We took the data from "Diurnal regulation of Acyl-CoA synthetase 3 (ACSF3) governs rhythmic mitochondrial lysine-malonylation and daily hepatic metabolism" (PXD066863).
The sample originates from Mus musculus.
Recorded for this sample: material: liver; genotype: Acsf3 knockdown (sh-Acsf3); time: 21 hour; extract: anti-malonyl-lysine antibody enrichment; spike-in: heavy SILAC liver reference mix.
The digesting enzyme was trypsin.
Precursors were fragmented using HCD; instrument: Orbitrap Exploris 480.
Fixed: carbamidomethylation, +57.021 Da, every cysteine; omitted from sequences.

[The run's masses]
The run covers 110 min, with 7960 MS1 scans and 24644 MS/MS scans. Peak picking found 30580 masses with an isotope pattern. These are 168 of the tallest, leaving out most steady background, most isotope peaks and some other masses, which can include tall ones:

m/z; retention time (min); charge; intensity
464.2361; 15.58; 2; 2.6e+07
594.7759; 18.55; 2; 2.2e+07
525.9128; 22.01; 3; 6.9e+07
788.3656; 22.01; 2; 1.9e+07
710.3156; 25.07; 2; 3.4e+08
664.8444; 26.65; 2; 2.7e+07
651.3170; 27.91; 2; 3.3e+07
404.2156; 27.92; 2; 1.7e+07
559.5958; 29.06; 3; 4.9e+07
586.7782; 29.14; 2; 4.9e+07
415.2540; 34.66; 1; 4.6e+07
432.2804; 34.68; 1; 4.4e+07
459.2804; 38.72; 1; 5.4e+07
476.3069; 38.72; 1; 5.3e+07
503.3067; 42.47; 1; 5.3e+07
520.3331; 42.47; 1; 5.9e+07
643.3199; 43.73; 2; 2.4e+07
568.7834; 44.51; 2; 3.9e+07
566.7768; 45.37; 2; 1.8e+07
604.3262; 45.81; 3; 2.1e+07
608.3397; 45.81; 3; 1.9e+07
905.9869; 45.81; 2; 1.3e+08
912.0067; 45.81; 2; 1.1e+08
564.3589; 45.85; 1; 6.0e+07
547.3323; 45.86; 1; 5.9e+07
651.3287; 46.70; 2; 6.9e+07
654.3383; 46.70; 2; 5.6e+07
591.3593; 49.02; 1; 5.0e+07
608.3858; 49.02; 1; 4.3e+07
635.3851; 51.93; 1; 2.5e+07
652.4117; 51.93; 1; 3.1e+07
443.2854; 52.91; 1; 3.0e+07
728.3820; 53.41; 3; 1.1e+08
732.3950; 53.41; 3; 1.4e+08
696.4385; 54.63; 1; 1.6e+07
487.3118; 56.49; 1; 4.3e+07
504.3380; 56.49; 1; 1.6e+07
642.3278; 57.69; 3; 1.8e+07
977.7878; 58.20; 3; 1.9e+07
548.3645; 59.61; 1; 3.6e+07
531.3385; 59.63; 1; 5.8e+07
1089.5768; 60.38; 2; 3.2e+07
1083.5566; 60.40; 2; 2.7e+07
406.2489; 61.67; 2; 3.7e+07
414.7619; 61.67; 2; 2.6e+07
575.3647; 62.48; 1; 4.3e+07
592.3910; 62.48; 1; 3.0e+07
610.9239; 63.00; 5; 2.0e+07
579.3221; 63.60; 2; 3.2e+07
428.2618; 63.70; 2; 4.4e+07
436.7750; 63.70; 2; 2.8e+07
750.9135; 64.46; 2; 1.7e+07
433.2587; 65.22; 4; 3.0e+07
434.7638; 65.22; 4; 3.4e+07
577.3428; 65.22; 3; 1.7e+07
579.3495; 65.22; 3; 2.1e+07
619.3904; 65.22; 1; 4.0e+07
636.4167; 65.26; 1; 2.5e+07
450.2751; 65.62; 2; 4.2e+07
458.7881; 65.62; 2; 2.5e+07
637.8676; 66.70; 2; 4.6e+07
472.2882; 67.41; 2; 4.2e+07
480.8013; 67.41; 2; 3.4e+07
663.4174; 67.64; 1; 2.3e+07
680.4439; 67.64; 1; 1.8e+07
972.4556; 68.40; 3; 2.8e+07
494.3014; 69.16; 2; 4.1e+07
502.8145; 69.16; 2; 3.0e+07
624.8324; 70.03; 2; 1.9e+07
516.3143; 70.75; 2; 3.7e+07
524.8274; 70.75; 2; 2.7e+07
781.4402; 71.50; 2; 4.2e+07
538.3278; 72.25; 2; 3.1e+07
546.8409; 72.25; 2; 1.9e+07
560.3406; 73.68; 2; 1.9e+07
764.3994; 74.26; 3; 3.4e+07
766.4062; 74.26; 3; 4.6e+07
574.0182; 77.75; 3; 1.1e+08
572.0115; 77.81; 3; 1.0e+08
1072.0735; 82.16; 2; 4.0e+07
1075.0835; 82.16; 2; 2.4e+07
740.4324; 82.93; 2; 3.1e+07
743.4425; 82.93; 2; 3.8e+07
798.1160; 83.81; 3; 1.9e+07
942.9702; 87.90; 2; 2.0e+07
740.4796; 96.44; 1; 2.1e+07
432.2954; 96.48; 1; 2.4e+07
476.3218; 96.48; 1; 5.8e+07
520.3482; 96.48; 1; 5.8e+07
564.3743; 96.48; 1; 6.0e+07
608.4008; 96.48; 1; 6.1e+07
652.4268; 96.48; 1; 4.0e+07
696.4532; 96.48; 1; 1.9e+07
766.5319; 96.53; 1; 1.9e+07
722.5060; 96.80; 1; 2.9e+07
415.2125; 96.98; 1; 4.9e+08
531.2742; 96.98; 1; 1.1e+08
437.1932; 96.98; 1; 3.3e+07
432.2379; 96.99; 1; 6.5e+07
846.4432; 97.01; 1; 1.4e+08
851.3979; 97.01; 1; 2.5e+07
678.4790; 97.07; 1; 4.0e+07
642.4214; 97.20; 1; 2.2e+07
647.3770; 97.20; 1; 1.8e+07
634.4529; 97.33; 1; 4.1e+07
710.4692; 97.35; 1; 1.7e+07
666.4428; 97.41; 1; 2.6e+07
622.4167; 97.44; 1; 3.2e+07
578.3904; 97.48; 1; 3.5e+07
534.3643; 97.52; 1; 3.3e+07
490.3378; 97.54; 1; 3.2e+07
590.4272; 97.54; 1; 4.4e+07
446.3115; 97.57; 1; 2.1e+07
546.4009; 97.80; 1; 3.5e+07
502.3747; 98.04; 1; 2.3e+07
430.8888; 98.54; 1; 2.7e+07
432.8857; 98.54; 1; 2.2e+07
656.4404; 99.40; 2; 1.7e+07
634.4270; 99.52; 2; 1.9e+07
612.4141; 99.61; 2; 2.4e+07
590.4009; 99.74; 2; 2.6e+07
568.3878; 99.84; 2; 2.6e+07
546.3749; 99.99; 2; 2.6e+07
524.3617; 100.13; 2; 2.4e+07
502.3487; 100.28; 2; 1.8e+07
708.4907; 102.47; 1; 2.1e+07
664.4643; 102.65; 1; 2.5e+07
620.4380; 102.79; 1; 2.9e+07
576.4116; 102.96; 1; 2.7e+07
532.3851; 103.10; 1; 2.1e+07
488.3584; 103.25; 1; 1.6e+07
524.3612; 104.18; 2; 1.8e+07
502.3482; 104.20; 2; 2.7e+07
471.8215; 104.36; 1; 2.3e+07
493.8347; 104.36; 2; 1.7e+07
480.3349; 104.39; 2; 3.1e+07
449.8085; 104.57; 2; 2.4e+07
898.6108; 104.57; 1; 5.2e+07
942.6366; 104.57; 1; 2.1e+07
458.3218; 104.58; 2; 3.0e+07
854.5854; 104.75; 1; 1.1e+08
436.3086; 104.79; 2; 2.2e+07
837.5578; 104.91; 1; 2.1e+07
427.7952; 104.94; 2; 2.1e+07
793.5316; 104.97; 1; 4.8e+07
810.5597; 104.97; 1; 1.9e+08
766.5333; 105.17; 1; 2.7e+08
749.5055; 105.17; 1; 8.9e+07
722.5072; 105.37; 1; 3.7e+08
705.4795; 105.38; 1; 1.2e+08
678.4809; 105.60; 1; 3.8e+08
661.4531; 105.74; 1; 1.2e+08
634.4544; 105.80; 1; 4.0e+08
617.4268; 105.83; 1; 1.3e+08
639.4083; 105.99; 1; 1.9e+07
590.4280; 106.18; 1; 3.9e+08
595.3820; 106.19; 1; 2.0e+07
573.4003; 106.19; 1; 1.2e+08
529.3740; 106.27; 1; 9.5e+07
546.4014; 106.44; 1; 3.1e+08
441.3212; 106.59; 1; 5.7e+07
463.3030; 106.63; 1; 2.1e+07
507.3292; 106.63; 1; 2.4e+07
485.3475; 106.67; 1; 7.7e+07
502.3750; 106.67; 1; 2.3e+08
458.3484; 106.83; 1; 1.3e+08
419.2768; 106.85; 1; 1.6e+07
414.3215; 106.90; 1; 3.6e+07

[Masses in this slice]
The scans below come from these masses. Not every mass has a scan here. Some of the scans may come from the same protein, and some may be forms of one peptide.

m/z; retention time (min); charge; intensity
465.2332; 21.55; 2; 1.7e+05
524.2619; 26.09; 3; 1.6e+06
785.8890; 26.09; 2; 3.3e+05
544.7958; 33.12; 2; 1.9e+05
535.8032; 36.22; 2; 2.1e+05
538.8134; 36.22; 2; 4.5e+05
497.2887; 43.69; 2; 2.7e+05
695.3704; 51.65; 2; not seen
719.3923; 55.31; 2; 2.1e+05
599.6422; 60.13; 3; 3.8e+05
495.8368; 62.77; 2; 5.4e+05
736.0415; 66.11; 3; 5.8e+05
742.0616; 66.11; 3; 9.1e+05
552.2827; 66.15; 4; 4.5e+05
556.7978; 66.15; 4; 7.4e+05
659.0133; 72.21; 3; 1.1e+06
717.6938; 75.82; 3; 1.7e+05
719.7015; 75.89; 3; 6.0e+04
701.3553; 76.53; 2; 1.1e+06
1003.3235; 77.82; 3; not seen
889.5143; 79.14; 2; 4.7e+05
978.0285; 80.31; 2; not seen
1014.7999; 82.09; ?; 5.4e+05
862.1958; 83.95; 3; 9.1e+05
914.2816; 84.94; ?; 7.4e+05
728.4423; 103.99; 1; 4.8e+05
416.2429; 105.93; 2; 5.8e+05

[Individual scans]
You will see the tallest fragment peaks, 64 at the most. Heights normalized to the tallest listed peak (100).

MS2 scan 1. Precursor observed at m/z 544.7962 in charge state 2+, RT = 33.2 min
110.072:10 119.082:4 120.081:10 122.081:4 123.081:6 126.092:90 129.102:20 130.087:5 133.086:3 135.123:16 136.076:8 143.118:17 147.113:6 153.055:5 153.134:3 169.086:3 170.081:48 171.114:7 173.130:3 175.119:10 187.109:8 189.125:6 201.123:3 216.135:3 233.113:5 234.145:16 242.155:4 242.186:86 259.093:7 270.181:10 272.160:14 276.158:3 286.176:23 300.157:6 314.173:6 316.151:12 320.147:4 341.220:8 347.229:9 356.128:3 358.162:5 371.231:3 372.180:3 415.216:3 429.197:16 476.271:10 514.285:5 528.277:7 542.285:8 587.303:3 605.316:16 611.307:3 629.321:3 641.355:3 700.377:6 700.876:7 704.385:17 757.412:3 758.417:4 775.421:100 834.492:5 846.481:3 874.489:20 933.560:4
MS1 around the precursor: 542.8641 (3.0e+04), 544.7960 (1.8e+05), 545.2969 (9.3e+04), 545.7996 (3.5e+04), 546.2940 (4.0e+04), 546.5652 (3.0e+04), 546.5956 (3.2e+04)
Candidate: K[Malonyl]VAVEELSK (firm)
From: Ribosyldihydronicotinamide dehydrogenase [quinone] (Nqo2, Q9JI75)
Assignments: 775.421 [y7], 286.176 [a2], 874.489 [y8], 129.102 [y1-H2O], 704.385 [y6], 234.145 [y2], 429.197 [AVEE internal], 605.316 [y5], 476.271 [y4], 270.181 [VAV internal], 347.229 [y3], 187.109 [a1], 314.173 [b2], 300.157 [AVE internal], 147.113 [y1], 130.087 [y1-NH3], 358.162 [VEE internal], 216.135 [y2-H2O], 372.180 [EEL internal], 587.303 [y5-H2O], 757.412 [y7-H2O]

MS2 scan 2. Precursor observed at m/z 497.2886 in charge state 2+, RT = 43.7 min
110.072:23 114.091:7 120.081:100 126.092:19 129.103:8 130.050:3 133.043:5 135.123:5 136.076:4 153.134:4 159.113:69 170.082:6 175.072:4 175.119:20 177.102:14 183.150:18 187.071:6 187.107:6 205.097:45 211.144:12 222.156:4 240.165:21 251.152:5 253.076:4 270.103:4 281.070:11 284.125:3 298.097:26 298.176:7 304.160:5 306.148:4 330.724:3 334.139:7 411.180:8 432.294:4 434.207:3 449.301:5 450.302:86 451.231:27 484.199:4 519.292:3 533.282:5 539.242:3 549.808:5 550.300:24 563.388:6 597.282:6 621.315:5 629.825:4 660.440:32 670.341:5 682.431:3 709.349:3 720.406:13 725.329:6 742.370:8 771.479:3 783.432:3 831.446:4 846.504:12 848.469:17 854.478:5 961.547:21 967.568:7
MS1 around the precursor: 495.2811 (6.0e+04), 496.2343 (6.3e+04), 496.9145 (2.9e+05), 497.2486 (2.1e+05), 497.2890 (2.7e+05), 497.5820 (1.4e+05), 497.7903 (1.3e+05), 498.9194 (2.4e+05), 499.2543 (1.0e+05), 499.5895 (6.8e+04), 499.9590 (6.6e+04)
Candidate: FGEPIPISK[Label:13C(6)] (firm)
From: Fumarylacetoacetase (Fah, P35505)
Assignments: 120.081 [F immonium], 450.302 [y4], 205.097 [b2], 660.440 [y6], 240.165 [y2], 183.150 [PI-CO internal], 177.102 [a2], 846.504 [y8], 211.144 [PI internal], 334.139 [b3], 298.176 [PIS internal], 563.388 [y5], 187.071 [GE internal], 135.123 [y1-H2O], 306.148 [a3], 222.156 [y2-H2O], 432.294 [y4-H2O], 153.134 [y1], 771.479 [y7-H2O], 330.724 [y6²⁺], 284.125 [GEP internal]

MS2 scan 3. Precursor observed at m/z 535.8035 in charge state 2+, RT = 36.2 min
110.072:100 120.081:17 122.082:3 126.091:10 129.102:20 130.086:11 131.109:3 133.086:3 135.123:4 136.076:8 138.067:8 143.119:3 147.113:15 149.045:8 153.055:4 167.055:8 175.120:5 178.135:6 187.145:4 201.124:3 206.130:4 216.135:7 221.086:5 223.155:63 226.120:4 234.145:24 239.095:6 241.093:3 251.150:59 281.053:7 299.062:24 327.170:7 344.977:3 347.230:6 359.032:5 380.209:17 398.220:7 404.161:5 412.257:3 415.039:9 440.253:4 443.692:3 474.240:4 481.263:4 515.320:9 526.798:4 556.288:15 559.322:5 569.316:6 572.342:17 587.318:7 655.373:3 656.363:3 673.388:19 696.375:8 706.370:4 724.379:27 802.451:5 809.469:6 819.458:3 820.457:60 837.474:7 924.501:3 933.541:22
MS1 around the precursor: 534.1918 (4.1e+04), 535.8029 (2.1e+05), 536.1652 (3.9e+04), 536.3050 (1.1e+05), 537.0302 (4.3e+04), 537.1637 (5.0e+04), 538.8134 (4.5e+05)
Candidate: HLFTGPALSK (firm)
From: Fumarylacetoacetase (Fah, P35505)
Assignments: 110.072 [H immonium], 223.155 [a2], 820.457 [y8], 251.150 [b2], 724.379 [b7], 234.145 [y2], 933.541 [y9], 129.102 [y1-H2O], 673.388 [y7], 120.081 [F immonium], 380.209 [b3-H2O], 572.342 [y6], 556.288 [b5], 147.113 [y1], 130.086 [y1-NH3], 515.320 [y5], 398.220 [b3], 216.135 [y2-H2O], 327.170 [b6²⁺], 347.230 [y3], 802.451 [y8-H2O], 526.798 [precursor-H2O²⁺], 226.120 [GPA internal], 706.370 [b7-H2O], 819.458 [b8-H2O], 656.363 [y7-NH3], 924.501 [b9], 201.124 [LS internal], 655.373 [y7-H2O]

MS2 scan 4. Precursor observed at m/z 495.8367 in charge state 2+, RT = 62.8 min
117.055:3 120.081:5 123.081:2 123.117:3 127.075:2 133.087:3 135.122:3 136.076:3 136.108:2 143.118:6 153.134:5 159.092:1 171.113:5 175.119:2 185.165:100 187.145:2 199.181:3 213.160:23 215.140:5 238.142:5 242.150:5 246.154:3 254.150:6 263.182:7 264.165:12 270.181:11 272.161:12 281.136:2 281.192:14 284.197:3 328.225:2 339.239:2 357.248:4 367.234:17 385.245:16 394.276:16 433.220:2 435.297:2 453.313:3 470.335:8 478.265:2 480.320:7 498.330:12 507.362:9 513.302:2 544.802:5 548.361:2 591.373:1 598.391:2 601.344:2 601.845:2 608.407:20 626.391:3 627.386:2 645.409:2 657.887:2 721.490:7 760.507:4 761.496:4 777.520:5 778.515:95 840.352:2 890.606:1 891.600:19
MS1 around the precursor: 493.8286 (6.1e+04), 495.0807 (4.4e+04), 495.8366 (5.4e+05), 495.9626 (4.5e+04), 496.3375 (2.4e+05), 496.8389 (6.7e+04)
Candidate: VLGLTLLQK[Label:13C(6)] (firm)
From: Lactoylglutathione lyase (Glo1, Q9CPU0)
Assignments: 185.165 [a2], 778.515 [y7], 213.160 [b2], 608.407 [y5], 891.600 [y8], 394.276 [y3], 385.245 [LGLT internal], 281.192 [y2], 272.161 [GLT internal], 264.165 [y2-NH3], 270.181 [b3], 507.362 [y4], 721.490 [y6], 263.182 [y2-H2O], 143.118 [LG-CO internal], 254.150 [GLT-H2O internal], 171.113 [LG internal], 215.140 [LT internal], 242.150 [LQ internal], 153.134 [y1], 760.507 [y7-H2O], 135.122 [y1-H2O], 284.197 [LGL internal], 187.145 [LT-CO internal], 328.225 [LTL internal], 136.108 [y1-NH3]

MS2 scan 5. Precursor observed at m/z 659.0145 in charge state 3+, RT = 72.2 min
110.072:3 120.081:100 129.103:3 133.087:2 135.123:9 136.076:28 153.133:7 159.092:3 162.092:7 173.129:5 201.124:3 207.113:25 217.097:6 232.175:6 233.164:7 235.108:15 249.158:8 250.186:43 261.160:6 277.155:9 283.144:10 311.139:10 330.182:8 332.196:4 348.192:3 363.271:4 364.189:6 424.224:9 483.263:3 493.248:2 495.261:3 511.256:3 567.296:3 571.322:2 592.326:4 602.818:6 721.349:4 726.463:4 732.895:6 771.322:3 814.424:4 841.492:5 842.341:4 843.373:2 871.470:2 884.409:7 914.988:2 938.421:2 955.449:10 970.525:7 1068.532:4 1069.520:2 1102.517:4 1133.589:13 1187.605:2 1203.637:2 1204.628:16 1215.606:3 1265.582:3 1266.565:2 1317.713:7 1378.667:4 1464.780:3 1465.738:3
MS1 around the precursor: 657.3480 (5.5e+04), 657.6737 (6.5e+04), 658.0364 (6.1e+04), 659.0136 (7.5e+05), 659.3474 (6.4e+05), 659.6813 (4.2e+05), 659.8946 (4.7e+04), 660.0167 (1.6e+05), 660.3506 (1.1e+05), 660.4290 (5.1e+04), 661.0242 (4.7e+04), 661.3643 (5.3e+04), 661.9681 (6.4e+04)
Candidate: FSLYFLAYEDK[Label:13C(6)]NDIPK[Label:13C(6)] (firm)
From: Lactoylglutathione lyase (Glo1, Q9CPU0)
Assignments: 120.081 [F immonium], 250.186 [y2], 136.076 [Y immonium], 207.113 [a2], 1204.628 [y10], 235.108 [b2], 1133.589 [y9], 311.139 [YF internal], 283.144 [YF-CO internal], 424.224 [LYF internal], 135.123 [y1-H2O], 277.155 [LY internal], 330.182 [b3-H2O], 249.158 [LY-CO internal], 970.525 [y8], 233.164 [FL-CO internal], 153.133 [y1], 1317.713 [y11], 217.097 [b2-H2O], 232.175 [y2-H2O], 364.189 [SLY internal], 602.818 [y10²⁺], 732.895 [y12²⁺], 261.160 [FL internal], 173.129 [SL-CO internal], 814.424 [y13²⁺], 363.271 [y3], 332.196 [FLA internal], 567.296 [y9²⁺], 201.124 [SL internal], 495.261 [YFLA internal], 511.256 [b4], 483.263 [a4], 348.192 [b3], 1464.780 [y12], 1187.605 [y10-NH3], 493.248 [b4-H2O]

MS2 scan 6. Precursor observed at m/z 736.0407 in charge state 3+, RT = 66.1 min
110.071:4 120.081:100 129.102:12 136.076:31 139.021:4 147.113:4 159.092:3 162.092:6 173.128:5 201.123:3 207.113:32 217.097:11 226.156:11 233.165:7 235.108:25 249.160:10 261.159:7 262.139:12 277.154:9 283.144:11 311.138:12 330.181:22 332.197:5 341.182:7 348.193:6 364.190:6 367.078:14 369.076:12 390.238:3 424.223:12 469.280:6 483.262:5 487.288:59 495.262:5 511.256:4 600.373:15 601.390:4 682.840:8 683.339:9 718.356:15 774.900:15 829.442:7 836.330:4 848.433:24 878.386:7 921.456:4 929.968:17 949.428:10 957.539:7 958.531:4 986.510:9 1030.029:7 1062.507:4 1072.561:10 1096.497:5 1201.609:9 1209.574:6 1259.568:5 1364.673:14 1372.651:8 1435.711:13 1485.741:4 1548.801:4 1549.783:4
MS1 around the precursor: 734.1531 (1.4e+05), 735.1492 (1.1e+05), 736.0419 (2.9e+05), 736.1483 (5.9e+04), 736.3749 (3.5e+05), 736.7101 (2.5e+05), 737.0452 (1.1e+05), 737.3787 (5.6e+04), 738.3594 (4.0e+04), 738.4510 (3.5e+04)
Compared with scan 5, the neutral mass is about 231.08 Da heavier. Shared peaks include scan 5's b2, b3 and b4. Shifted by that mass, divided by the ion's charge: scan 5's y8 to 1201.609 (y10 here), y9 to 1364.673 (y11 here), y9²⁺ to 682.840 (y11²⁺ here), y10 to 1435.711 (y12 here), y10²⁺ to 718.356 (y12²⁺ here).
Candidate: FSLYFLAYEDKNDIPKDK (firm)
From: Lactoylglutathione lyase (Glo1, Q9CPU0)
Assignments: 120.081 [F immonium], 487.288 [y4], 207.113 [a2], 136.076 [Y immonium], 235.108 [b2], 848.433 [y14²⁺], 330.181 [b3-H2O], 929.968 [y15²⁺], 600.373 [y5], 718.356 [y12²⁺], 774.900 [y13²⁺], 1364.673 [y11], 1435.711 [y12], 424.223 [LYF internal], 262.139 [y2], 129.102 [y1-H2O], 311.138 [YF internal], 226.156 [PK internal], 283.144 [YF-CO internal], 217.097 [b2-H2O], 1072.561 [y9], 249.160 [LY-CO internal], 986.510 [y16²⁺], 1201.609 [y10], 277.154 [LY internal], 683.339 [y11²⁺ M+1], 682.840 [y11²⁺], 261.159 [FL internal], 957.539 [y8], 829.442 [y7], 233.165 [FL-CO internal], 341.182 [PKD internal], 1030.029 [y17²⁺], 348.193 [b3], 469.280 [y4-H2O], 364.190 [SLY internal], 332.197 [FLA internal], 173.128 [SL-CO internal], 495.262 [YFLA internal], 483.262 [a4], 1548.801 [y13], 511.256 [b4], 147.113 [y1], 921.456 [y15-NH3²⁺], 390.238 [y3], 201.123 [SL internal]

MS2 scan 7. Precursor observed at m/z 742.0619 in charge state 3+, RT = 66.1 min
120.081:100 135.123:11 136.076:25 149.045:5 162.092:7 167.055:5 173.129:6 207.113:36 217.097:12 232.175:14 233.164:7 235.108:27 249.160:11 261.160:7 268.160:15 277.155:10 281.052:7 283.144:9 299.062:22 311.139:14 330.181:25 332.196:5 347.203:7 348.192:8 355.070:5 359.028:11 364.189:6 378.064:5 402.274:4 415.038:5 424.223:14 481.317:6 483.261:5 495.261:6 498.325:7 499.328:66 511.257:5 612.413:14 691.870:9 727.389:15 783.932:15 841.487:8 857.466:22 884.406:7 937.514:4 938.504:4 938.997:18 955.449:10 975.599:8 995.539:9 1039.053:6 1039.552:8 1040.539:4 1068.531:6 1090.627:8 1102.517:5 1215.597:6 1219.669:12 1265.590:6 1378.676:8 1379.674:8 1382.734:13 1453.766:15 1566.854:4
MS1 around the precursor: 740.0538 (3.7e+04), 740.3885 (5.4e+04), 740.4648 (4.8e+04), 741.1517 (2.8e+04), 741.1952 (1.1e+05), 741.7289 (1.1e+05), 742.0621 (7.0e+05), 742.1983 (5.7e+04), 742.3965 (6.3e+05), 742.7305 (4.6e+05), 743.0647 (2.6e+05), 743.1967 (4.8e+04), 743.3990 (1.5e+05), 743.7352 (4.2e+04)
Relative to scan 6, the neutral mass is about 18.06 Da heavier. Recurring here: that scan's b2, b3 and b4. Moved by the same mass, divided by the ion's charge: that scan's y8 to 975.599, y9 to 1090.627, y10 to 1219.669, y11 to 1382.734, y11²⁺ to 691.870.
Candidate: FSLYFLAYEDK[Label:13C(6)]NDIPK[Label:13C(6)]DK[Label:13C(6)] (firm)
From: Lactoylglutathione lyase (Glo1, Q9CPU0)
Assignments: 120.081 [F immonium], 499.328 [y4], 207.113 [a2], 235.108 [b2], 136.076 [Y immonium], 330.181 [b3-H2O], 857.466 [y14²⁺], 938.997 [y15²⁺], 268.160 [y2], 1453.766 [y12], 727.389 [y12²⁺], 783.932 [y13²⁺], 424.223 [LYF internal], 311.139 [YF internal], 612.413 [y5], 232.175 [PK[Label:13C(6)] internal], 1382.734 [y11], 1219.669 [y10], 217.097 [b2-H2O], 249.160 [LY-CO internal], 135.123 [y1-H2O], 277.155 [LY internal], 995.539 [y16²⁺], 691.870 [y11²⁺], 283.144 [YF-CO internal], 1039.552 [y17²⁺ M+1], 841.487 [y7], 348.192 [b3], 975.599 [y8], 1090.627 [y9], 261.160 [FL internal], 233.164 [FL-CO internal], 347.203 [PK[Label:13C(6)]D internal], 364.189 [SLY internal], 1039.053 [y17²⁺], 495.261 [YFLA internal], 481.317 [y4-H2O], 332.196 [FLA internal], 511.257 [b4], 483.261 [a4], 402.274 [y3], 1566.854 [y13]

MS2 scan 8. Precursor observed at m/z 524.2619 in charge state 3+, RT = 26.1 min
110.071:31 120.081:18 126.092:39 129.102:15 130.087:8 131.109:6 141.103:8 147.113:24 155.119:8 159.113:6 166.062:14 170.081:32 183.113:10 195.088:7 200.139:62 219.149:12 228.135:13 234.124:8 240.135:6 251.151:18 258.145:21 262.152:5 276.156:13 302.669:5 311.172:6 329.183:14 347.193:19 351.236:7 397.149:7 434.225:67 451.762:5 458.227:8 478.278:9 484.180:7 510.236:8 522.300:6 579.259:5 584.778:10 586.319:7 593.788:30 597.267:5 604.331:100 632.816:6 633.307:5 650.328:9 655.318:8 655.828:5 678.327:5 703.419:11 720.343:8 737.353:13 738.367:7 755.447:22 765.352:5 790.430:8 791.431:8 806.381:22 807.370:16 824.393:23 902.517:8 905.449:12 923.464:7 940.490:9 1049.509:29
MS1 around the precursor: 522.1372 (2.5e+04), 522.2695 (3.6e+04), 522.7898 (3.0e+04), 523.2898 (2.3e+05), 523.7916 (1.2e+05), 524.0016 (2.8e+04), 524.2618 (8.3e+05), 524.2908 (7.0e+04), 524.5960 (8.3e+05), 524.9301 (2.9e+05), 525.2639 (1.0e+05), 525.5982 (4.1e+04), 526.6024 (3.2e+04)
Candidate: NIIHGSDSVK[Malonyl]SAEK (firm)
From: Nucleoside diphosphate kinase A (Nme1, P15532)
Assignments: 434.225 [y4], 200.139 [a2], 110.071 [H immonium], 147.113 [y1], 824.393 [b8], 806.381 [b8-H2O], 258.145 [y2-H2O], 347.193 [y3], 251.151 [IH internal], 807.370 [b8-NH3], 129.102 [y1-H2O], 329.183 [y3-H2O], 228.135 [b2], 276.156 [y2], 737.353 [b7], 905.449 [b9-H2O], 478.278 [b4], 130.087 [y1-NH3], 510.236 [y9-NH3²⁺], 195.088 [HG internal], 397.149 [HGSD internal], 923.464 [b9]

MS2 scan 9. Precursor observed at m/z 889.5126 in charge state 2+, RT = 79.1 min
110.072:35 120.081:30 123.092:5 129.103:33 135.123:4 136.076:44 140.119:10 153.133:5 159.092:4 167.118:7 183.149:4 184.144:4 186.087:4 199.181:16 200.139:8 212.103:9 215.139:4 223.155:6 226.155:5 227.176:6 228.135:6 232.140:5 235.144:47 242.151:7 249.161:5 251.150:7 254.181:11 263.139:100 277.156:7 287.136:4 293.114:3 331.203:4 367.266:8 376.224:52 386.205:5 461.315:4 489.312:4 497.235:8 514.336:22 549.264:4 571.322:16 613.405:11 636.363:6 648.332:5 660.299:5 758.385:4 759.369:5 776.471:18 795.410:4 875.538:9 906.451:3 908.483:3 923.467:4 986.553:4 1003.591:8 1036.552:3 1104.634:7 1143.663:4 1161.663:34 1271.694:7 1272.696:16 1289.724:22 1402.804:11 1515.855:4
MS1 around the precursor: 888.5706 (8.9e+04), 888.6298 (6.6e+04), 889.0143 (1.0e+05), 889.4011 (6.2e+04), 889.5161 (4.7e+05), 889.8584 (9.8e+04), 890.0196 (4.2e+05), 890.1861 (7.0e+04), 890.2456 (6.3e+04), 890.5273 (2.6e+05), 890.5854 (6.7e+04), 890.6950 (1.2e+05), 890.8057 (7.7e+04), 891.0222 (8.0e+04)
Candidate: VYLIQGTQVYVFLTK[Label:13C(6)] (firm)
From: Hemopexin (Hpx, Q91X72)
Assignments: 263.139 [b2], 376.224 [b3], 235.144 [a2], 136.076 [Y immonium], 1161.663 [y10], 120.081 [F immonium], 1289.724 [y11], 514.336 [y4], 776.471 [y6], 199.181 [LI-CO internal], 1272.696 [y11-NH3], 613.405 [y5], 1402.804 [y12], 254.181 [y2], 875.538 [y7], 367.266 [y3], 200.139 [QV-CO internal], 1003.591 [y8], 242.151 [IQ internal], 1104.634 [y9], 277.156 [YL internal], 228.135 [QV internal], 636.363 [y11-H2O²⁺], 227.176 [LI internal], 153.133 [y1], 249.161 [YL-CO internal], 386.205 [GTQV internal], 186.087 [QG internal], 489.312 [b4], 135.123 [y1-H2O], 287.136 [QGT internal], 461.315 [a4], 215.139 [LT internal], 1143.663 [y10-H2O]

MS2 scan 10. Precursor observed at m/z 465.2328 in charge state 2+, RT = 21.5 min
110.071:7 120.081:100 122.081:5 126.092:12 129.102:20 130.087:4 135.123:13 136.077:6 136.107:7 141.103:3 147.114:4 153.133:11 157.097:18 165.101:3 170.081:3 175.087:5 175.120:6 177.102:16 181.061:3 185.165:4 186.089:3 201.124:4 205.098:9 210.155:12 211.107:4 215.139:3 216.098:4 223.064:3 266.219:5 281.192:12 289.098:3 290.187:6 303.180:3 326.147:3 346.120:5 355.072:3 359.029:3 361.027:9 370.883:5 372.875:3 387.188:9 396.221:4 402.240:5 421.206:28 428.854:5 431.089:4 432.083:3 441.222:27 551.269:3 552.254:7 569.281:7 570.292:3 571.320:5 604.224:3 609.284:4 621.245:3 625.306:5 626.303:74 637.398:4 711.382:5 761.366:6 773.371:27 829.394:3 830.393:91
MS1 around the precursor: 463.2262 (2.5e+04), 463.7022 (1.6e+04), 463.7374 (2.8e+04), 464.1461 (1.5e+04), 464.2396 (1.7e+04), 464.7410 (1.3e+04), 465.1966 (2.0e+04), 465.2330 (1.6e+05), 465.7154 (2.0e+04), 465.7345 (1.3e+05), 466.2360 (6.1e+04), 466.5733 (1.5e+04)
Candidate: VGFGQCAGK[Label:13C(6)] (firm)
From: Fumarylacetoacetase (Fah, P35505)
Assignments: 120.081 [F immonium], 830.393 [y8], 626.303 [y6], 773.371 [y7], 441.222 [y4], 129.102 [a2], 157.097 [b2], 177.102 [GF-CO internal], 135.123 [y1-H2O], 210.155 [y2], 281.192 [y3], 153.133 [y1], 387.188 [y7²⁺], 205.098 [GF internal], 136.107 [y1-NH3], 569.281 [y5], 552.254 [y5-NH3], 346.120 [GQC internal], 186.089 [GQ internal], 289.098 [QC internal]

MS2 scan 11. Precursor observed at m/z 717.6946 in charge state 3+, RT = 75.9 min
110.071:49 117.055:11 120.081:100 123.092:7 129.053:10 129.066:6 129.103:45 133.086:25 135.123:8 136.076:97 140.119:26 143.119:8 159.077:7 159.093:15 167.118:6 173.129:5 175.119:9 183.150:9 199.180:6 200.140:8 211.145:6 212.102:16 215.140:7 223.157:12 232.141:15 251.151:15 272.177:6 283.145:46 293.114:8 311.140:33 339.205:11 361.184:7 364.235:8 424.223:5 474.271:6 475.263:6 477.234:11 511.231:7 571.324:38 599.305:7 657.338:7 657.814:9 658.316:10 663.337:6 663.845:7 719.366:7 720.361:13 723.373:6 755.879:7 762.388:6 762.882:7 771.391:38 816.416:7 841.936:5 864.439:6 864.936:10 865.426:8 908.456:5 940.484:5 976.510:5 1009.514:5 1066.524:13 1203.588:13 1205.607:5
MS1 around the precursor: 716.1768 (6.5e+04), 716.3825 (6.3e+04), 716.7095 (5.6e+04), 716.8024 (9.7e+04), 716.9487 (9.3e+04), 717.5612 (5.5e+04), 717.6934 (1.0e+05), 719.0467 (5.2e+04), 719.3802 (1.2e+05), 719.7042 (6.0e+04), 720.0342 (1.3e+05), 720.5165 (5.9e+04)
Candidate: YFLWPLQHGTLHFCGFK (good)
From: Ribosyldihydronicotinamide dehydrogenase [quinone] (Nqo2, Q9JI75)
Assignments: 120.081 [F immonium], 136.076 [Y immonium], 110.071 [H immonium], 283.145 [a2], 129.103 [y1-H2O], 771.391 [y13²⁺], 311.140 [b2], 251.151 [LH internal], 159.093 [W immonium], 1203.588 [y10], 1066.524 [y9], 223.157 [LH-CO internal], 339.205 [PLQ internal], 864.936 [y14²⁺ M+1], 658.316 [y5], 657.814 [y11-NH3²⁺], 183.150 [PL-CO internal], 511.231 [y4], 159.077 [GT internal], 215.140 [TL internal], 762.882 [y13-NH3²⁺], 762.388 [y13-H2O²⁺], 211.145 [PL internal], 864.439 [y14²⁺], 424.223 [b3], 1009.514 [y8], 908.456 [y7]

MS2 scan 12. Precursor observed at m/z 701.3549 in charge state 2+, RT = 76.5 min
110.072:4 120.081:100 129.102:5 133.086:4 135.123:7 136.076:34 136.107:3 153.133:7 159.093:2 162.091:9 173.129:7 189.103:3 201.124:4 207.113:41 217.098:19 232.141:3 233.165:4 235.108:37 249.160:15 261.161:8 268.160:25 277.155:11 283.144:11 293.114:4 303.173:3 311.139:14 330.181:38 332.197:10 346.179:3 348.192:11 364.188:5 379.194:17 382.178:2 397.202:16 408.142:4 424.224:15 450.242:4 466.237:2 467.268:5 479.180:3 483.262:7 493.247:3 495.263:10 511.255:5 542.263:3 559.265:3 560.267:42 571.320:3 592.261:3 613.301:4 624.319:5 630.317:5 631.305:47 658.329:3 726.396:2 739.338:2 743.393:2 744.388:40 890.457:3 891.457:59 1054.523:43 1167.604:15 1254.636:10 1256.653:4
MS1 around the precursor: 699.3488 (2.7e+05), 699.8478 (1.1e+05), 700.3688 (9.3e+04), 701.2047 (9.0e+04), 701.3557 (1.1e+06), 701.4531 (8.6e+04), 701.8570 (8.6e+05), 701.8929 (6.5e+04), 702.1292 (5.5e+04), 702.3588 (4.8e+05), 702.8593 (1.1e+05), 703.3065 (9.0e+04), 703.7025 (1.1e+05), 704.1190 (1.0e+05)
Relative to scan 5, this peptide measures about 573.33 Da lighter. Shared peaks include that scan's b2, b3, b4 and y1. Moved by the same mass: scan 5's y8 to 397.202 (y3 here), y9 to 560.267 (y4 here), y10 to 631.305 (y5 here), y11 to 744.388 (y6 here), y12 to 891.457 (y7 here).
Candidate: FSLYFLAYEDK[Label:13C(6)] (firm)
From: Lactoylglutathione lyase (Glo1, Q9CPU0)
Assignments: 120.081 [F immonium], 891.457 [y7], 631.305 [y5], 1054.523 [y8], 560.267 [y4], 207.113 [a2], 744.388 [y6], 330.181 [b3-H2O], 235.108 [b2], 136.076 [Y immonium], 268.160 [y2], 217.098 [b2-H2O], 379.194 [y3-H2O], 397.202 [y3], 249.160 [LY-CO internal], 424.224 [LYF internal], 1167.604 [y9], 311.139 [YF internal], 348.192 [b3], 283.144 [YF-CO internal], 277.155 [LY internal], 332.197 [FLA internal], 1254.636 [y10], 495.263 [YFLA internal], 261.161 [FL internal], 153.133 [y1], 173.129 [SL-CO internal], 483.262 [a4], 135.123 [y1-H2O], 511.255 [b4], 364.188 [y6-NH3²⁺], 233.165 [FL-CO internal], 293.114 [YE internal], 408.142 [YED internal], 201.124 [SL internal], 493.247 [b4-H2O], 479.180 [AYED internal], 658.329 [b5], 136.107 [y1-NH3]

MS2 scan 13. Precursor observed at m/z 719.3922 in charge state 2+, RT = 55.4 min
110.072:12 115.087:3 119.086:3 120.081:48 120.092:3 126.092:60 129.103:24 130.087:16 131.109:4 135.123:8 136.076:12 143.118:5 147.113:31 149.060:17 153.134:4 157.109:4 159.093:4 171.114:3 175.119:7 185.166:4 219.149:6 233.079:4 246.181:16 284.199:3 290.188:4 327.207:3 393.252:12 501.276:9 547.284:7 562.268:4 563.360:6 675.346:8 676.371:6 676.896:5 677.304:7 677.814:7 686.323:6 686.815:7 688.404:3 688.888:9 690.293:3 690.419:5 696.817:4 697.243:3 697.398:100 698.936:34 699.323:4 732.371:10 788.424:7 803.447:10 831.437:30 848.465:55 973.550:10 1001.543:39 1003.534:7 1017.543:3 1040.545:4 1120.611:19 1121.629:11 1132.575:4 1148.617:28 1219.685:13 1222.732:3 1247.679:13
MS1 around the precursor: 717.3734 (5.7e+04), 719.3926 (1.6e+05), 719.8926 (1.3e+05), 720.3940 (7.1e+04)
Candidate: RFEELGVK[Malonyl]FVK (firm)
From: Lactoylglutathione lyase (Glo1, Q9CPU0)
Assignments: 120.081 [F immonium], 147.113 [y1], 831.437 [b7], 129.103 [y1-H2O], 130.087 [y1-NH3], 246.181 [y2], 393.252 [y3], 803.447 [a7], 732.371 [b6], 675.346 [b5], 562.268 [b4]

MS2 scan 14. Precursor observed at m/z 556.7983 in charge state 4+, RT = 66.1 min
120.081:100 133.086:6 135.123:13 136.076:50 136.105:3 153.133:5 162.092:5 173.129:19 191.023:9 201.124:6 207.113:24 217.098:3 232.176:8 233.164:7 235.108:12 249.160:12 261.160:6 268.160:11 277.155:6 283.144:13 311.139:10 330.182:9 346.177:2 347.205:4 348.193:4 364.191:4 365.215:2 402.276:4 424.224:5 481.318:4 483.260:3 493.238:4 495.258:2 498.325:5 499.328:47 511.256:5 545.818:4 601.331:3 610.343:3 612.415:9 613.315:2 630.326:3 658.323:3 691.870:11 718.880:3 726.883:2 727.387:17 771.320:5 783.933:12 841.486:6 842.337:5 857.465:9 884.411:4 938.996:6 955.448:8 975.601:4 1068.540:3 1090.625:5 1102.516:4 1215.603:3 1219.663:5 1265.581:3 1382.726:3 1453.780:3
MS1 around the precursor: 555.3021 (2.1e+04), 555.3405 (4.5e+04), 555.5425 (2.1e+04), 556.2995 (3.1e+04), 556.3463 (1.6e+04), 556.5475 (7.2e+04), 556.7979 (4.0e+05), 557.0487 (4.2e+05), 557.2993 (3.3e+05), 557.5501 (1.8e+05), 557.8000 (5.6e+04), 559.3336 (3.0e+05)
The same neutral mass as scan 7, in a different charge state and at about the same time. Shared peaks include scan 7's y10, y11, y11²⁺, y12, y12²⁺, y13²⁺, y14²⁺ and y15²⁺.
Candidate: FSLYFLAYEDK[Label:13C(6)]NDIPK[Label:13C(6)]DK[Label:13C(6)] (firm)
From: Lactoylglutathione lyase (Glo1, Q9CPU0)
Assignments: 120.081 [F immonium], 136.076 [Y immonium], 499.328 [y4], 207.113 [a2], 173.129 [SL-CO internal], 727.387 [y12²⁺], 135.123 [y1-H2O], 283.144 [YF-CO internal], 783.933 [y13²⁺], 235.108 [b2], 249.160 [LY-CO internal], 268.160 [y2], 691.870 [y11²⁺], 311.139 [YF internal], 612.415 [y5], 857.465 [y14²⁺], 330.182 [b3-H2O], 232.176 [PK[Label:13C(6)] internal], 233.164 [FL-CO internal], 277.155 [LY internal], 938.996 [y15²⁺], 841.486 [y7], 201.124 [SL internal], 261.160 [FL internal], 424.224 [LYF internal], 153.133 [y1], 1090.625 [y9], 511.256 [b4], 1219.663 [y10], 347.205 [PK[Label:13C(6)]D internal], 402.276 [y3], 481.318 [y4-H2O], 364.191 [DK[Label:13C(6)]N internal], 348.193 [b3], 975.601 [y8], 493.238 [b4-H2O], 545.818 [y9²⁺], 610.343 [y10²⁺], 217.098 [b2-H2O], 658.323 [b5], 601.331 [y10-H2O²⁺], 1382.726 [y11], 483.260 [a4], 136.105 [y1-NH3], 1453.780 [y12], 630.326 [a5], 718.880 [y12-NH3²⁺], 495.258 [YFLA internal]

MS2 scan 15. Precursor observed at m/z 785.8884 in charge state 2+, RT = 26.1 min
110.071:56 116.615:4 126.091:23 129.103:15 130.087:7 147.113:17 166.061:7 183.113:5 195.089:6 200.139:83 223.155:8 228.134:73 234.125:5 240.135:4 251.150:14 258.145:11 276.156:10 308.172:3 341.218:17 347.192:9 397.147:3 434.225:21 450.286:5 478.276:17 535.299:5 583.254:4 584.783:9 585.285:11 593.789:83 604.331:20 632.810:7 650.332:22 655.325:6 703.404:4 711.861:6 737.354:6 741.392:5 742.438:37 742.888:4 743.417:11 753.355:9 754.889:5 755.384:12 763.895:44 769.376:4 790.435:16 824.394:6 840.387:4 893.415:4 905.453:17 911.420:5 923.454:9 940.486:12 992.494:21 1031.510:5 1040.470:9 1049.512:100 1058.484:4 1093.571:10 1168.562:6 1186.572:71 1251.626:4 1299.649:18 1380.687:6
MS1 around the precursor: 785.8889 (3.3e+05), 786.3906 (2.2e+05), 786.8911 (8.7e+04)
The same neutral mass as scan 8, in a different charge state and at about the same time. Shared peaks include that scan's b4, b7, b8, b9, y1, y2, y3 and y4.
Candidate: NIIHGSDSVK[Malonyl]SAEK (firm)
From: Nucleoside diphosphate kinase A (Nme1, P15532)
Assignments: 200.139 [a2], 228.134 [b2], 110.071 [H immonium], 434.225 [y4], 341.218 [b3], 905.453 [b9-H2O], 147.113 [y1], 478.276 [b4], 129.103 [y1-H2O], 258.145 [y2-H2O], 276.156 [y2], 347.192 [y3], 923.454 [b9], 130.087 [y1-NH3], 737.354 [b7], 824.394 [b8], 450.286 [a4], 535.299 [b5], 308.172 [IHG internal], 397.147 [HGSD internal]

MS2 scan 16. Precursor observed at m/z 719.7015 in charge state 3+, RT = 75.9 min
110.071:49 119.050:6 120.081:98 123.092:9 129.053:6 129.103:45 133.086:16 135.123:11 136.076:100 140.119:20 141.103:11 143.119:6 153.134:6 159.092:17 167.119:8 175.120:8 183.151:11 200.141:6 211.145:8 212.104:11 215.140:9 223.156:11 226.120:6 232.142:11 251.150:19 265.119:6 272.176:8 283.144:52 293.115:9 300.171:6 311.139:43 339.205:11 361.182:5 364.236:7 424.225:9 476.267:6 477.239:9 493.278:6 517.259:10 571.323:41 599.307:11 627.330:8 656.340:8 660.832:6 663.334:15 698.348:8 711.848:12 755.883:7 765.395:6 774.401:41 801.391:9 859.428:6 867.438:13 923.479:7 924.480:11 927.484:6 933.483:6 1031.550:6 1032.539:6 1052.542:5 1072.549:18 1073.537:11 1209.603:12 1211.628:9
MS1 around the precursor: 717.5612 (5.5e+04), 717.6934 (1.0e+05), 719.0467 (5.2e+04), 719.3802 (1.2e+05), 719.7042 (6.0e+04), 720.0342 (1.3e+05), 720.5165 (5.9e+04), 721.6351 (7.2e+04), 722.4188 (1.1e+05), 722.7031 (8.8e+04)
Relative to scan 11, the neutral mass is about 6.02 Da heavier. Shared peaks include that scan's b2 and b3. Moved by the same mass, divided by the ion's charge: scan 11's y4 to 517.259, y9 to 1072.549, y10 to 1209.603, y13²⁺ to 774.401, y14²⁺ to 867.438.
Candidate: YFLWPLQHGTLHFCGFK[Label:13C(6)] (firm)
From: Ribosyldihydronicotinamide dehydrogenase [quinone] (Nqo2, Q9JI75)
Assignments: 136.076 [Y immonium], 120.081 [F immonium], 283.144 [a2], 110.071 [H immonium], 311.139 [b2], 774.401 [y13²⁺], 251.150 [LH internal], 1072.549 [y9], 159.092 [W immonium], 867.438 [y14²⁺], 1209.603 [y10], 339.205 [PLQ internal], 183.151 [PL-CO internal], 223.156 [LH-CO internal], 135.123 [y1-H2O], 517.259 [y4], 215.140 [TL internal], 424.225 [b3], 801.391 [y6], 272.176 [LW-CO internal], 211.145 [PL internal], 153.134 [y1], 300.171 [LW internal], 660.832 [y11-NH3²⁺], 765.395 [y13-H2O²⁺], 476.267 [PLQH internal]

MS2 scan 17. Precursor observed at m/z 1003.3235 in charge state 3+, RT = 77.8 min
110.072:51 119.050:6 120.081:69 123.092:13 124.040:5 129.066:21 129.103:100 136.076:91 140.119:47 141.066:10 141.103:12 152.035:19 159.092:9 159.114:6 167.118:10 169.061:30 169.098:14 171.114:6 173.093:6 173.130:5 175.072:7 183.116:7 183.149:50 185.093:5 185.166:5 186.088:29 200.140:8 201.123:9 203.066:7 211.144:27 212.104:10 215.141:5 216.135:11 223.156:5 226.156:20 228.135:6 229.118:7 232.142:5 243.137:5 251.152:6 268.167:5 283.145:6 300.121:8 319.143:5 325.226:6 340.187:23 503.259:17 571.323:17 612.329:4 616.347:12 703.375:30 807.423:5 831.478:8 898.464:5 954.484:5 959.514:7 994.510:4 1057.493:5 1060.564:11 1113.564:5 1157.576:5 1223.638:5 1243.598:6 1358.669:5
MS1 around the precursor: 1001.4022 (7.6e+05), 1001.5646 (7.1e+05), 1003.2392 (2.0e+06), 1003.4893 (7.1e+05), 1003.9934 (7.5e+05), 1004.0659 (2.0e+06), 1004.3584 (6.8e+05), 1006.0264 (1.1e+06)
Candidate: unidentified

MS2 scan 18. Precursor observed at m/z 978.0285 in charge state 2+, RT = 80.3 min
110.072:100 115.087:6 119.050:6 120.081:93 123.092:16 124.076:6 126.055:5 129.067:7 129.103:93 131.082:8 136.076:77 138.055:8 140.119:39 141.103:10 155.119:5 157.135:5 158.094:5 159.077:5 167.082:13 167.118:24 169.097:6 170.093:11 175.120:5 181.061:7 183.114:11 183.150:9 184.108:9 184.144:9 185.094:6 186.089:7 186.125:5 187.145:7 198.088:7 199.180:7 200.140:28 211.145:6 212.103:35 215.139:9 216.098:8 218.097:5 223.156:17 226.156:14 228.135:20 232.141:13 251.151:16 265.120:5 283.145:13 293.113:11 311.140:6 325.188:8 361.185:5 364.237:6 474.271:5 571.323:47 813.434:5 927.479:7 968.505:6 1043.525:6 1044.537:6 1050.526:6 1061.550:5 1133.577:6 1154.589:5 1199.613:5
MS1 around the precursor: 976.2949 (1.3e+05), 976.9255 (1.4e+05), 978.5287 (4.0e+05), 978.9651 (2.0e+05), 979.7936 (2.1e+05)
Candidate: no confident match

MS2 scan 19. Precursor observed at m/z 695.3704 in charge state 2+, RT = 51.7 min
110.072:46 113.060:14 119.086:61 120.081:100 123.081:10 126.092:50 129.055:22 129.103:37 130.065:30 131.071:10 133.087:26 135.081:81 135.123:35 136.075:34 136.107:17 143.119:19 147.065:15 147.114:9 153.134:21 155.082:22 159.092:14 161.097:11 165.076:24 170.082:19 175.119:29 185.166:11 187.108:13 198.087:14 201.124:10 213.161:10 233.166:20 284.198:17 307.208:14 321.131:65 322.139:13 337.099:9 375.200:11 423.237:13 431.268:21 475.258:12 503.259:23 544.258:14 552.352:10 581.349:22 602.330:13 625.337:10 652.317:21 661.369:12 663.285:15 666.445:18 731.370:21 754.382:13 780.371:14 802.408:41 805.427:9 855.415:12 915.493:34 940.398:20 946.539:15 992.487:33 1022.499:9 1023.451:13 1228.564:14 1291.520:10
Candidate: FLK[Malonyl]IAEVGAGGNK (firm)
From: Transcriptional activator protein Pur-alpha (Pura, P42669)
Assignments: 120.081 [F immonium], 802.408 [y9], 129.103 [y1-H2O], 915.493 [y10], 503.259 [y6], 731.370 [y8], 233.166 [a2], 602.330 [y7], 475.258 [b3], 375.200 [y4], 147.114 [y1]

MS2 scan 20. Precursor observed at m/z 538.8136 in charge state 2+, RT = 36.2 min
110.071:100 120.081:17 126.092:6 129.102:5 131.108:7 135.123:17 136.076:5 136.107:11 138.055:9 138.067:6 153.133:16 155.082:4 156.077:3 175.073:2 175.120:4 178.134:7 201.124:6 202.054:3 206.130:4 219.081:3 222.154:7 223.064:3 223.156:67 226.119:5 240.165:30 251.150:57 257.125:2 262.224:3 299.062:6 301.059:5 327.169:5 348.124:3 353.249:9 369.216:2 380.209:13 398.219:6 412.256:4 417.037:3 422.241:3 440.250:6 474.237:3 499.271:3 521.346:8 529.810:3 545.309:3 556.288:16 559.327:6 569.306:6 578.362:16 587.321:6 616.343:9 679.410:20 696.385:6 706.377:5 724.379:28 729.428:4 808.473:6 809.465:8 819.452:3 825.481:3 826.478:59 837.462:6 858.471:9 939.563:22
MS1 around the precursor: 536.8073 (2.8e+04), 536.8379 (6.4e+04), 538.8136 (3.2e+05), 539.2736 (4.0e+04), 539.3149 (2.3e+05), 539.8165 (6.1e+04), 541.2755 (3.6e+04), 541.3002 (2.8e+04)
Against scan 3, the neutral mass is about 6.02 Da heavier. The peaks in common include that scan's b2, b3, b5 and b7. Moved by the same mass: that scan's y1 to 153.133, y2 to 240.165, y3 to 353.249, y6 to 578.362, y7 to 679.410.
Candidate: HLFTGPALSK[Label:13C(6)] (firm)
From: Fumarylacetoacetase (Fah, P35505)
Assignments: 110.071 [H immonium], 223.156 [a2], 826.478 [y8], 251.150 [b2], 240.165 [y2], 724.379 [b7], 939.563 [y9], 679.410 [y7], 135.123 [y1-H2O], 120.081 [F immonium], 578.362 [y6], 556.288 [b5], 153.133 [y1], 380.209 [b3-H2O], 136.107 [y1-NH3], 353.249 [y3], 809.465 [a8], 222.154 [y2-H2O], 398.219 [b3], 201.124 [LS internal], 837.462 [b8], 696.385 [a7], 808.473 [y8-H2O], 226.119 [GPA internal], 327.169 [TGPA internal], 155.082 [GP internal], 529.810 [precursor-H2O²⁺], 499.271 [b4], 819.452 [b8-H2O], 369.216 [PALS internal]

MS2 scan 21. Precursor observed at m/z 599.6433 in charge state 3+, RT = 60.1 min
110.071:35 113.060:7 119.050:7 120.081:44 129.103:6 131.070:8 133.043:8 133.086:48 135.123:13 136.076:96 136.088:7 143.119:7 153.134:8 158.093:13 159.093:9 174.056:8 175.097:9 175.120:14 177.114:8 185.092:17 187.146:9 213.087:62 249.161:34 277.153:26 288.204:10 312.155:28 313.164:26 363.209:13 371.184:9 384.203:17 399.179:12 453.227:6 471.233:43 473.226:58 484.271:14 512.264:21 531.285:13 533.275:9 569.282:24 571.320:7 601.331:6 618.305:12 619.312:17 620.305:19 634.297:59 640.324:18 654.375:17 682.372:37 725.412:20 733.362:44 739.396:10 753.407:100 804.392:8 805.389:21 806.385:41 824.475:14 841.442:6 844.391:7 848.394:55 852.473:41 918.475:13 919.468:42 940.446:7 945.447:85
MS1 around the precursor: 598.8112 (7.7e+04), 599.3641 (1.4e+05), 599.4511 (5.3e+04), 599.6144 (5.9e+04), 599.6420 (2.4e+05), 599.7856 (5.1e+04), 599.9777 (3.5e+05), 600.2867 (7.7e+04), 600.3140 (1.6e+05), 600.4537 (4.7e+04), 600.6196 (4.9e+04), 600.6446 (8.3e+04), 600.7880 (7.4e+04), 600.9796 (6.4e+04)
Candidate: GFGHIGIAVPDVYSACK[Label:13C(6)] (firm)
From: Lactoylglutathione lyase (Glo1, Q9CPU0)
Assignments: 753.407 [b8], 136.076 [Y immonium], 945.447 [y8], 213.087 [PD internal], 634.297 [y5], 473.226 [y8²⁺], 848.394 [y7], 120.081 [F immonium], 733.362 [y6], 471.233 [y4], 852.473 [b9], 682.372 [b7], 110.071 [H immonium], 312.155 [VPD internal], 313.164 [y2], 569.282 [b6], 512.264 [b5], 725.412 [a8], 185.092 [PD-CO internal], 654.375 [a7], 384.203 [y3], 824.475 [a9], 484.271 [a5], 135.123 [y1-H2O], 399.179 [b4], 371.184 [a4], 153.134 [y1], 133.043 [C(cam) immonium], 453.227 [y4-H2O]

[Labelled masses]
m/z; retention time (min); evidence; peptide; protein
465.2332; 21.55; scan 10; VGFGQCAGK[Label:13C(6)]; Fah
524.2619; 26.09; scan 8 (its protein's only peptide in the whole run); NIIHGSDSVK[Malonyl]SAEK; Nme1 (rests on one peptide)
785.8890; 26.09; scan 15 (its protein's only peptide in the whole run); NIIHGSDSVK[Malonyl]SAEK; Nme1 (rests on one peptide)
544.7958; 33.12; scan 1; K[Malonyl]VAVEELSK; Nqo2
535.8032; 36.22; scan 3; HLFTGPALSK; Fah
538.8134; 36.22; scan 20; HLFTGPALSK[Label:13C(6)]; Fah
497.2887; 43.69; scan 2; FGEPIPISK[Label:13C(6)]; Fah
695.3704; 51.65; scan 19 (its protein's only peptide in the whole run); FLK[Malonyl]IAEVGAGGNK; Pura (rests on one peptide)
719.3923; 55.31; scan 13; RFEELGVK[Malonyl]FVK; Glo1
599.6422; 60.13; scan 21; GFGHIGIAVPDVYSACK[Label:13C(6)]; Glo1
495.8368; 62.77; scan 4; VLGLTLLQK[Label:13C(6)]; Glo1
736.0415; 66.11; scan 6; FSLYFLAYEDKNDIPKDK; Glo1
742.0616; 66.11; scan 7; FSLYFLAYEDK[Label:13C(6)]NDIPK[Label:13C(6)]DK[Label:13C(6)]; Glo1
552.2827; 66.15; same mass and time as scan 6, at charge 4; FSLYFLAYEDKNDIPKDK; Glo1
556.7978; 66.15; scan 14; FSLYFLAYEDK[Label:13C(6)]NDIPK[Label:13C(6)]DK[Label:13C(6)]; Glo1
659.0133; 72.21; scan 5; FSLYFLAYEDK[Label:13C(6)]NDIPK[Label:13C(6)]; Glo1
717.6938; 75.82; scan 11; YFLWPLQHGTLHFCGFK; Nqo2
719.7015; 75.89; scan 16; YFLWPLQHGTLHFCGFK[Label:13C(6)]; Nqo2
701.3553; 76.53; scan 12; FSLYFLAYEDK[Label:13C(6)]; Glo1
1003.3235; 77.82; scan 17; unknown; -
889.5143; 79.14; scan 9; VYLIQGTQVYVFLTK[Label:13C(6)]; Hpx
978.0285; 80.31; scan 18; unknown; -
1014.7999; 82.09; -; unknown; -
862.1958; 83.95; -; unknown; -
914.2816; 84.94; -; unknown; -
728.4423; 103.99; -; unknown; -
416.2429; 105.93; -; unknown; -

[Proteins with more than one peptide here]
- Scans 1, 11 and 16: 2 peptides of Ribosyldihydronicotinamide dehydrogenase [quinone] (Nqo2, Q9JI75). These scans cover residues 24-32 and 167-183 of its 231 residues.
- Scans 2, 3, 10 and 20: 3 peptides of Fumarylacetoacetase (Fah, P35505). These scans cover residues 48-57, 212-220 and 403-411 of its 419 residues.
- Scans 4, 5, 6, 7, 12, 13, 14 and 21: 6 peptides of Lactoylglutathione lyase (Glo1, Q9CPU0). These scans cover residues 52-60, 68-85 and 124-151 of its 184 residues.